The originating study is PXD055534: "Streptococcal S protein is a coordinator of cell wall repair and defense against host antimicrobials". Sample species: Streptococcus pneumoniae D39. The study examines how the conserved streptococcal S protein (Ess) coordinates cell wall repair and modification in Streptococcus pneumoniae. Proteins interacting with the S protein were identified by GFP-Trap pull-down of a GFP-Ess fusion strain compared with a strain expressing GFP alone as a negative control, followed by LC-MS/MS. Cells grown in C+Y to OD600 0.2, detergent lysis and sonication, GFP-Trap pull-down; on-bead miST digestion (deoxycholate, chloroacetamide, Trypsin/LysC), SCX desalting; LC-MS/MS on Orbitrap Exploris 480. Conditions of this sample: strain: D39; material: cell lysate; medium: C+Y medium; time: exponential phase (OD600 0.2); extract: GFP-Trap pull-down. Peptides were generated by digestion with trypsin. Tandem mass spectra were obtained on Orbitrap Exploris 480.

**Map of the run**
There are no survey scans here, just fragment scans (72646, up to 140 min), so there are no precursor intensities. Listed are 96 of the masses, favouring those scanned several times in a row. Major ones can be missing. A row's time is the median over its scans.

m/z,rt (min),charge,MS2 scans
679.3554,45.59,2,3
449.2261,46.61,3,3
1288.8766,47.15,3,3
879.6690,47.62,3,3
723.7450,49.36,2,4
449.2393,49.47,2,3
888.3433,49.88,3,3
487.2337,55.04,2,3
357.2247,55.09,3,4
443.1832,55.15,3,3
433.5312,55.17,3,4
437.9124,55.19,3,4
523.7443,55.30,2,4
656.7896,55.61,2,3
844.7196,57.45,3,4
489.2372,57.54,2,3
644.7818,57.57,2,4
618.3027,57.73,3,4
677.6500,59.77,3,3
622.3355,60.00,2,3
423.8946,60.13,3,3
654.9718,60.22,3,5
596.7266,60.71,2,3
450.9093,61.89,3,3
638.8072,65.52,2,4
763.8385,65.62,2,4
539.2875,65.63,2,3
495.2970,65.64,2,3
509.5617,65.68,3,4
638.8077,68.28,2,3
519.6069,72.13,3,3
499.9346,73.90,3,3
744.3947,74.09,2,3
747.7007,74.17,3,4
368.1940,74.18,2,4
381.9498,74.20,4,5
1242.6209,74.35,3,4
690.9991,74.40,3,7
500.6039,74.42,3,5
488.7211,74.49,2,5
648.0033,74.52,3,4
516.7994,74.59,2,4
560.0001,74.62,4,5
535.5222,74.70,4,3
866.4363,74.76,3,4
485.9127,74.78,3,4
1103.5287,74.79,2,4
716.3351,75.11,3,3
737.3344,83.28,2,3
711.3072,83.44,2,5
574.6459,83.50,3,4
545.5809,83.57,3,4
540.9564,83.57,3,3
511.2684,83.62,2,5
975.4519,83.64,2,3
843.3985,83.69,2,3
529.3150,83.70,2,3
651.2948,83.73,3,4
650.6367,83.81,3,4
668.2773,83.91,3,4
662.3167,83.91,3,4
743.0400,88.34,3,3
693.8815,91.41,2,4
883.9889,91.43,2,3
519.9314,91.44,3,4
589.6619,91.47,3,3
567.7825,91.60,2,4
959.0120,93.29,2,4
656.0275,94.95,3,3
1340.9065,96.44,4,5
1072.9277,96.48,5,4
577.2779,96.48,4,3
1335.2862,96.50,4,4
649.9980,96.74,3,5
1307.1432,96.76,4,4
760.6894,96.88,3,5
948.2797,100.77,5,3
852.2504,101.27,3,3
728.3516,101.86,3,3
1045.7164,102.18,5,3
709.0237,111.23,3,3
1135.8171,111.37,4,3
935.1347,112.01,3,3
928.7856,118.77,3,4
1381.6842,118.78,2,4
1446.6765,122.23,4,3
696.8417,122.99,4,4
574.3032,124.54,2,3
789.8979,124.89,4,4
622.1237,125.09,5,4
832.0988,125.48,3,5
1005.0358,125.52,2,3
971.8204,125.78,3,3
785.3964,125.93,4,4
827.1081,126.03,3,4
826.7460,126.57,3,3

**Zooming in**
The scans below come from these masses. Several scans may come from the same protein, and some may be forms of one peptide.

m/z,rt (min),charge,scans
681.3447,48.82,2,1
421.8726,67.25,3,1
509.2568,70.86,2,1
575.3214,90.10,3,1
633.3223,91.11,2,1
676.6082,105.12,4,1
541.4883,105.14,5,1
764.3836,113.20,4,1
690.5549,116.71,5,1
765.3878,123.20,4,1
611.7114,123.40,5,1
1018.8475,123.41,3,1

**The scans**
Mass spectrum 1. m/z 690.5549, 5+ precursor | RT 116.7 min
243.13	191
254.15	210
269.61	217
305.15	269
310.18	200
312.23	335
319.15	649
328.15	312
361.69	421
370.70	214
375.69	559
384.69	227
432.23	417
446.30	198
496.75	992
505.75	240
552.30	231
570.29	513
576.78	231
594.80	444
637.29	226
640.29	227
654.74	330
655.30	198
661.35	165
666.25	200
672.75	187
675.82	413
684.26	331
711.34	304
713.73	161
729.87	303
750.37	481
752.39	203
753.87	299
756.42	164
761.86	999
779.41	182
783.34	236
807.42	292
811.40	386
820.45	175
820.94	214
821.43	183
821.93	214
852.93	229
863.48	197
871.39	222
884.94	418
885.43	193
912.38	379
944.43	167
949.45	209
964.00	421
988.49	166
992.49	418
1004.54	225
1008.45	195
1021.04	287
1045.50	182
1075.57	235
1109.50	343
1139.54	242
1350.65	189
Best match: HEGDTGSVEVQVAVLTWEINHLNEHIKQHK with an M+1 precursor (55%) / something unlisted (45%)
Source protein: Small ribosomal subunit protein uS15 (rpsO, Q04JE2), if the peptide is right
Peak assignments:
- y13^2, 820.45
- y15^2, 964.00
- y17^3, 713.73
- b7, 684.26
- b8, 783.34
- b9, 912.38
- b13^2, 655.30
- b7-H2O, 666.25
- b15-H2O^2, 752.39
- y13^2 isotope, 820.94

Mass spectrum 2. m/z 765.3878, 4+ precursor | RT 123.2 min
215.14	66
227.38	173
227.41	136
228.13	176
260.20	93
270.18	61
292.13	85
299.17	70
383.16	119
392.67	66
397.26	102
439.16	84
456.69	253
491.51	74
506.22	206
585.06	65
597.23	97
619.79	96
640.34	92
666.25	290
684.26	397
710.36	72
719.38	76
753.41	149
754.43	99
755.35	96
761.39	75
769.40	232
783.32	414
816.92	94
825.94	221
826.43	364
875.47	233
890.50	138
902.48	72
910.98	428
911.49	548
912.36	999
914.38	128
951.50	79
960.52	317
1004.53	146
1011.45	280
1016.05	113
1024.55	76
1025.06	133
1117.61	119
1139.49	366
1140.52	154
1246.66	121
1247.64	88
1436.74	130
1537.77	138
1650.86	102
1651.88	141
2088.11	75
Best match: HEGDTGSVEVQVAVLTW(+3.99)EINHLNEHIK (90%)
Source protein: Small ribosomal subunit protein uS15 (rpsO, Q04JE2)
Peak assignments:
- y2, 260.20
- y3, 397.26
- y5, 640.34
- y7, 890.50
- y8, 1004.53
- y9, 1117.61
- y10, 1246.66
- y11, 1436.74
- y12, 1537.77
- y12^2, 769.40
- y13, 1650.86
- y13^2, 825.94
- y14^2, 875.47
- y15^2, 910.98
- y16^2, 960.52
- y17^2, 1024.55
- b4, 439.16
- b6, 597.23
- b7, 684.26
- b8, 783.32
- b9, 912.36
- b9^2, 456.69
- b10, 1011.45
- b10^2, 506.22
- b11, 1139.49
- b12^2, 619.79
- b15^2, 761.39
- y11-NH3^2, 710.36
- y13-H2O^2, 816.92
- y15-NH3^2, 902.48
- y16-H2O^2, 951.50
- y17-NH3^2, 1016.05
- b7-H2O, 666.25
- b8-H2O^2, 383.16
- int. LT, 215.14
- int. VQ, 228.13
- int. VAV, 270.18
- int. TW(+3.99), 292.13
- int. QVA, 299.17
- y15^2 isotope, 911.49
- y13 isotope, 1651.88

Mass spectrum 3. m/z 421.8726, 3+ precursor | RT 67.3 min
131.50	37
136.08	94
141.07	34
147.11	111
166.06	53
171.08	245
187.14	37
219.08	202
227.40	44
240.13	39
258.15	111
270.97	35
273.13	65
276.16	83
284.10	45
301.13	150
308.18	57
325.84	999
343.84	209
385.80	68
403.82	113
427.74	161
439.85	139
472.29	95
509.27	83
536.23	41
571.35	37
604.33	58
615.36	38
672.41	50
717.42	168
Best match: DMYHINTIEK (99%)
Source protein: Ribosome maturation factor RimM (rimM, Q04LC6)
Peak assignments:
- y1, 147.11
- y2, 276.16
- y6, 717.42
- y7^2, 427.74
- y8^2, 509.27
- y2-H2O, 258.15
- a2, 219.08
- Imm-Y, 136.08

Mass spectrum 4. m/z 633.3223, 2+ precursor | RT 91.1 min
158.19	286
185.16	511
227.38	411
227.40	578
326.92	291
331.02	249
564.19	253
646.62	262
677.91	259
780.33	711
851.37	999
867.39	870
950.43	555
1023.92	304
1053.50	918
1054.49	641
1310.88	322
Best match: VLSVTDFAEER (60%) / something unlisted (40%)
Source protein: Ribosome maturation factor RimM (rimM, Q04LC6), if the peptide is right
Peak assignments:
- y7, 867.39
- y9, 1053.50
- a2, 185.16

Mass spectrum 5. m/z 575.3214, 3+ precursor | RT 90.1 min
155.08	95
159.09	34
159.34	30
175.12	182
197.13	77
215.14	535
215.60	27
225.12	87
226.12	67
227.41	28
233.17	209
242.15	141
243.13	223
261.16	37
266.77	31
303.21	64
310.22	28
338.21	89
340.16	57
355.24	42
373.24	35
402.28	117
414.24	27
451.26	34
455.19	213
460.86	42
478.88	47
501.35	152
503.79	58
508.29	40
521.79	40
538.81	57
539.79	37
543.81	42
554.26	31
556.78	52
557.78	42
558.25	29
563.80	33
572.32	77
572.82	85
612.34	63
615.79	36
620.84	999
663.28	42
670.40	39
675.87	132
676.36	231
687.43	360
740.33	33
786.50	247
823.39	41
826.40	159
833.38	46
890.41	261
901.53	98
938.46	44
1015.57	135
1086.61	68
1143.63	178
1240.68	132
Best match: EILQPGANDVWVVKR (99%)
Source protein: Ribosome maturation factor RimM (rimM, Q04LC6)
Peak assignments:
- y1, 175.12
- y2, 303.21
- y3, 402.28
- y4, 501.35
- y5, 687.43
- y6, 786.50
- y7, 901.53
- y7^2, 451.26
- y8, 1015.57
- y8^2, 508.29
- y9, 1086.61
- y9^2, 543.81
- y10, 1143.63
- y10^2, 572.32
- y11, 1240.68
- y11^2, 620.84
- b2, 243.13
- b9, 938.46
- y5-NH3, 670.40
- y10-NH3^2, 563.80
- y11-NH3^2, 612.34
- y12-H2O^2, 675.87
- y12-NH3^2, 676.36
- b2-H2O, 225.12
- b3-H2O, 338.21
- a2, 215.14
- int. PG, 155.08
- int. QP, 226.12
- int. LQ, 242.15
- int. PGAN, 340.16
- int. ILQ, 355.24
- int. PGAND, 455.19
- int. PGANDV, 554.26
- Imm-W, 159.09
- y10^2 isotope, 572.82

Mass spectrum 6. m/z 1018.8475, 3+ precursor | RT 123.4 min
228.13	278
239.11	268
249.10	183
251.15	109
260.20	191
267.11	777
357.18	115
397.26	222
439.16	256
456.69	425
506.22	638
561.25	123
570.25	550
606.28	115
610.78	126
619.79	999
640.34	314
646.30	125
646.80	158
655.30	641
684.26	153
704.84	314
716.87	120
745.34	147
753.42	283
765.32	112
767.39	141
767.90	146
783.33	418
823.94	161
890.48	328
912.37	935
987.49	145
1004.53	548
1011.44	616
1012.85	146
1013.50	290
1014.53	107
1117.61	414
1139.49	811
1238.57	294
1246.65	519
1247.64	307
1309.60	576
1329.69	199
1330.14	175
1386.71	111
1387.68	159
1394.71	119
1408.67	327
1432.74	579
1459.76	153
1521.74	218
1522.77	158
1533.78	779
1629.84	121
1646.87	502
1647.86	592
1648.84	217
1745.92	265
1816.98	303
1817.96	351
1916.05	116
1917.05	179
Against scan 2, the neutral mass is about 4.00 Da lighter. Recurring here: scan 2's b12^2, y2, y3, y5, y7, y8, y9 and y10. Moved by the same mass, divided by the ion's charge: that scan's y11 to 1432.74, y12 to 1533.78, y12^2 to 767.39, y13 to 1646.87, y13^2 to 823.94.
Best match: HEGDTGSVEVQVAVLTWEINHLNEHIK (99%)
Source protein: Small ribosomal subunit protein uS15 (rpsO, Q04JE2)
Peak assignments:
- y2, 260.20
- y3, 397.26
- y5, 640.34
- y6, 753.42
- y7, 890.48
- y8, 1004.53
- y9, 1117.61
- y10, 1246.65
- y11, 1432.74
- y11^2, 716.87
- y12, 1533.78
- y12^2, 767.39
- y13, 1646.87
- y13^2, 823.94
- y14, 1745.92
- y15, 1816.98
- y16, 1916.05
- y25^2, 1394.71
- b2, 267.11
- b4, 439.16
- b7, 684.26
- b8, 783.33
- b9, 912.37
- b9^2, 456.69
- b10, 1011.44
- b10^2, 506.22
- b11, 1139.49
- b11^2, 570.25
- b12, 1238.57
- b12^2, 619.79
- b13, 1309.60
- b13^2, 655.30
- b14, 1408.67
- b14^2, 704.84
- b15, 1521.74
- y13-NH3, 1629.84
- b2-H2O, 249.10
- b8-H2O, 765.32
- b11-H2O^2, 561.25
- b12-H2O^2, 610.78
- b13-H2O^2, 646.30
- b13-NH3^2, 646.80
- a2, 239.11
- p-H2O^3, 1012.85
- int. VQ, 228.13
- int. HL, 251.15
- int. EVQ, 357.18
- y12^2 isotope, 767.90
- y13 isotope, 1647.86
- y16 isotope, 1917.05

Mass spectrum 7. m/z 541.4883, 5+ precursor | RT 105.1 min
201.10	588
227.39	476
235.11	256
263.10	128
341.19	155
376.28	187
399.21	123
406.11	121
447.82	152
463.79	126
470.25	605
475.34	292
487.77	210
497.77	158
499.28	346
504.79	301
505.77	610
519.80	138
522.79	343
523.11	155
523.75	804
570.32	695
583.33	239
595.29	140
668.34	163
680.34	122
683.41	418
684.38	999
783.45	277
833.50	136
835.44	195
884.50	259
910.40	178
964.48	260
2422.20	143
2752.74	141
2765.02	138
Best match: KGAELALFDEKDQFVQTVTIASHR (90%)
Source protein: Ribosome maturation factor RimM (rimM, Q04LC6)
Peak assignments:
- y3, 399.21
- y4, 470.25
- y5, 583.33
- y6, 684.38
- y7, 783.45
- y8, 884.50
- b5, 499.28
- b6, 570.32
- b7, 683.41
- y9-H2O^2, 497.77

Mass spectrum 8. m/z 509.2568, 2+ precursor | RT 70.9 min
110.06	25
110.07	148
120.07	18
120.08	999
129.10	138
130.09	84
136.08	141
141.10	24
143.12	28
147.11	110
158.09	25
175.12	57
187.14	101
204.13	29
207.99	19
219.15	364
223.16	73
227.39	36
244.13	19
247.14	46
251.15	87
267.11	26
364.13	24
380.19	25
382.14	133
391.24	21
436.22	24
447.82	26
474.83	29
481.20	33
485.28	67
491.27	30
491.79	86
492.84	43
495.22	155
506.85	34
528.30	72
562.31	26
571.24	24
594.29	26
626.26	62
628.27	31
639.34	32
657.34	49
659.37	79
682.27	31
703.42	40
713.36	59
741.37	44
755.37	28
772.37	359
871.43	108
Best match: unknown

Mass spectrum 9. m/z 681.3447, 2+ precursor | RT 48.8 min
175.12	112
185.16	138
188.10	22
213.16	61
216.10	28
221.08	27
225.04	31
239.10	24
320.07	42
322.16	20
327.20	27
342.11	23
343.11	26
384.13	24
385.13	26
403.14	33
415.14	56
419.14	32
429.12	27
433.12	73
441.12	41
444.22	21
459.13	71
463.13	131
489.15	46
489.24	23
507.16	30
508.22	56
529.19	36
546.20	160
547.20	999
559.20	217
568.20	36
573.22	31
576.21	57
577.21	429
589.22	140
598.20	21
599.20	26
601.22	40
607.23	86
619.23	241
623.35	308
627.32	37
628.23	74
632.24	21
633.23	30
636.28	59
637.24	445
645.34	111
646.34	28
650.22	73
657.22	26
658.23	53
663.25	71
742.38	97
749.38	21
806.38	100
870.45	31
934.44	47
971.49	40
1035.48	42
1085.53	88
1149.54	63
Best match: IVNTQGLQGEM(+15.99)R (90%)
Source protein: Ribosome maturation factor RimM (rimM, Q04LC6)
Peak assignments:
- y1, 175.12
- y2, 322.16
- y4, 508.22
- y5, 636.28
- y6, 749.38
- y7, 806.38
- y8, 934.44
- y9, 1035.48
- y10, 1149.54
- b2, 213.16
- b3, 327.20
- y7-CH4SO, 742.38
- y8-CH4SO, 870.45
- y9-CH4SO, 971.49
- y10-CH4SO, 1085.53
- a2, 185.16

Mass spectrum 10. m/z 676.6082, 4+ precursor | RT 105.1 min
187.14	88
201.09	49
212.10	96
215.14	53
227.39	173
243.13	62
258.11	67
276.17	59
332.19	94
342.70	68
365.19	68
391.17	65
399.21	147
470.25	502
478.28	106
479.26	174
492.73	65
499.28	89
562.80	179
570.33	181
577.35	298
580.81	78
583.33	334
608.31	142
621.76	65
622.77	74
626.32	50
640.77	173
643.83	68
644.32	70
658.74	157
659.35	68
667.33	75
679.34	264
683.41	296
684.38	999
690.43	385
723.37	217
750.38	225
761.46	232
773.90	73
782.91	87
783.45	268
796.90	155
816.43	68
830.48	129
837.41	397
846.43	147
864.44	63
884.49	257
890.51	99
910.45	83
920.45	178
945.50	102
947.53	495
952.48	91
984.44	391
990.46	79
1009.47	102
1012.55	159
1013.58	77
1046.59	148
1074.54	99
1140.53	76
Same neutral mass as scan 7, at another charge and at about the same time. Shared peaks include that scan's b6, b7, y3, y4, y5, y6, y7 and y8.
Best match: KGAELALFDEKDQFVQTVTIASHR (99%)
Source protein: Ribosome maturation factor RimM (rimM, Q04LC6)
Peak assignments:
- y3, 399.21
- y4, 470.25
- y5, 583.33
- y6, 684.38
- y6^2, 342.70
- y7, 783.45
- y8, 884.49
- y9, 1012.55
- y21^3, 816.43
- b5, 499.28
- b6, 570.33
- b7, 683.41
- b8, 830.48
- b9, 945.50
- b10, 1074.54
- b12^2, 659.35
- b13^2, 723.37
- b14^2, 796.90
- b15^2, 846.43
- b16^2, 910.45
- b17-NH3^2, 952.48
- int. TI-CO, 187.14
- int. AE, 201.09
- int. TI, 215.14
- int. EL, 243.13
- int. GAE, 258.11
Probable co-eluting peptide: HNIIVLAEGVM(+15.99)SAAEFGQK/3 at m/z 677.35, with y3 332.19, b3 365.19, b4 478.28, y4 479.26, b5 577.35, y5 608.31, y6 679.34, b6 690.43, y7 750.38, y8 837.41, b8 890.51, b9 947.53, y9 984.44, b10 1046.59

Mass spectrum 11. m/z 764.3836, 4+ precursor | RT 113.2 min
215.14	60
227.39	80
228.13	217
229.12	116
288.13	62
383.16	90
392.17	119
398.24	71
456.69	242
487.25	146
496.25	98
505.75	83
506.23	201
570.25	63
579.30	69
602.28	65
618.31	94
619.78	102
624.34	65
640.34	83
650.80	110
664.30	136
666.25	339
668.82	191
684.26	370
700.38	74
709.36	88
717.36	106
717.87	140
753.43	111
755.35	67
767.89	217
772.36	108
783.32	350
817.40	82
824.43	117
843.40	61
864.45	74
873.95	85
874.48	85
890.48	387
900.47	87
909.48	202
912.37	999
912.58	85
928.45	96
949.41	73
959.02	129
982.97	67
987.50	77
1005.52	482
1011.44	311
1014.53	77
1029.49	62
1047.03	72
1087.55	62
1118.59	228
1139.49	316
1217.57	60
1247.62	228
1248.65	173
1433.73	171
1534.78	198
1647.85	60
The same neutral mass as scan 6, in a different charge state, but 10 min earlier. Shared peaks include that scan's b10, b10^2, b11, b11^2, b12^2, y5, y6 and y7.
Best match: HEGDTGSVEVQVAVLTWEINHLNEHIK (90%)
Source protein: Small ribosomal subunit protein uS15 (rpsO, Q04JE2)
Peak assignments:
- y5, 640.34
- y6, 753.43
- y7, 890.48
- b7, 684.26
- b8, 783.32
- b8^2, 392.17
- b9, 912.37
- b9^2, 456.69
- b10, 1011.44
- b10^2, 506.23
- b11, 1139.49
- b11^2, 570.25
- b12^2, 619.78
- y8-NH3, 987.50
- y15-NH3^2, 900.47
- b7-H2O, 666.25
- b8-H2O^2, 383.16
- int. VQ, 228.13
- int. VE, 229.12
- int. TW, 288.13

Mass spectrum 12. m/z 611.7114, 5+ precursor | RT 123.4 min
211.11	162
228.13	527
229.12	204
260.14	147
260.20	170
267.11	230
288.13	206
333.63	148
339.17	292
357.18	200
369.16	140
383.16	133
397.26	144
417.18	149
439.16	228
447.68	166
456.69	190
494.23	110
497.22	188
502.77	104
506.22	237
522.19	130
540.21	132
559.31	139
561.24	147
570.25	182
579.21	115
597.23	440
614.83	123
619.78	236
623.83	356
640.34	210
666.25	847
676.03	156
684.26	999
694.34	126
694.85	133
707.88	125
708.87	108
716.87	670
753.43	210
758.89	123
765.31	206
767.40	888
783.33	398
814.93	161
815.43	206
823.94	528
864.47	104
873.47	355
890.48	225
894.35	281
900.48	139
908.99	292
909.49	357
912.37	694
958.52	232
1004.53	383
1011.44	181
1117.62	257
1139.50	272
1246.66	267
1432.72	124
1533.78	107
The same neutral mass as scan 6, at another charge and at about the same time. Shared peaks include that scan's y8, y9, y10, y11, y11^2, y12, y12^2 and y13^2.
Best match: HEGDTGSVEVQVAVLTWEINHLNEHIK (99%)
Source protein: Small ribosomal subunit protein uS15 (rpsO, Q04JE2)
Peak assignments:
- y2, 260.20
- y3, 397.26
- y5, 640.34
- y6, 753.43
- y7, 890.48
- y8, 1004.53
- y8^2, 502.77
- y9, 1117.62
- y9^2, 559.31
- y10, 1246.66
- y10^2, 623.83
- y11, 1432.72
- y11^2, 716.87
- y12, 1533.78
- y12^2, 767.40
- y13^2, 823.94
- y14^2, 873.47
- y15^2, 908.99
- y16^2, 958.52
- b2, 267.11
- b4, 439.16
- b5, 540.21
- b6, 597.23
- b7, 684.26
- b8, 783.33
- b9, 912.37
- b9^2, 456.69
- b10, 1011.44
- b10^2, 506.22
- b11, 1139.50
- b11^2, 570.25
- b12^2, 619.78
- y10-H2O^2, 614.83
- y12-NH3^2, 758.89
- y13-H2O^2, 814.93
- y13-NH3^2, 815.43
- y14-H2O^2, 864.47
- y15-NH3^2, 900.48
- b5-H2O, 522.19
- b6-H2O, 579.21
- b7-H2O, 666.25
- b7-H2O^2, 333.63
- b8-H2O^2, 383.16
- b9-H2O^2, 447.68
- b10-H2O^2, 497.22
- b11-H2O^2, 561.24
- int. VE-H2O, 211.11
- int. VQ, 228.13
- int. VE, 229.12
- int. TW-CO, 260.14
- int. TW, 288.13
- int. EVQ-H2O, 339.17
- int. EVQ, 357.18
- int. TWE, 417.18
- int. EINH, 494.23
- y15^2 isotope, 909.49

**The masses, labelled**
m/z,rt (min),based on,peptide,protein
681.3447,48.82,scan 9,IVNTQGLQGEM(+15.99)R,rimM
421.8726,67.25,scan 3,DMYHINTIEK,rimM
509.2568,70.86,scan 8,unassigned,-
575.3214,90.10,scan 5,EILQPGANDVWVVKR,rimM
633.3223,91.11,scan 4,VLSVTDFAEER (uncertain),"rimM, if the peptide is right"
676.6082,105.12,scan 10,KGAELALFDEKDQFVQTVTIASHR,rimM
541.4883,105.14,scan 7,KGAELALFDEKDQFVQTVTIASHR,rimM
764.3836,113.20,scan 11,HEGDTGSVEVQVAVLTWEINHLNEHIK,rpsO
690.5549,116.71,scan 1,HEGDTGSVEVQVAVLTWEINHLNEHIKQHK with an M+1 precursor (uncertain),"rpsO, if the peptide is right"
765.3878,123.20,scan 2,HEGDTGSVEVQVAVLTW(+3.99)EINHLNEHIK,rpsO
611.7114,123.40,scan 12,HEGDTGSVEVQVAVLTWEINHLNEHIK,rpsO
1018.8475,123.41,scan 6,HEGDTGSVEVQVAVLTWEINHLNEHIK,rpsO

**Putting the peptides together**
- Scans 3, 5, 7, 9 and 10: 4 peptides of Ribosome maturation factor RimM (rimM, Q04LC6). These scans cover residues 9-20, 34-57, 69-78 and 121-135 of its 172 residues. Scan 4 may belong here too.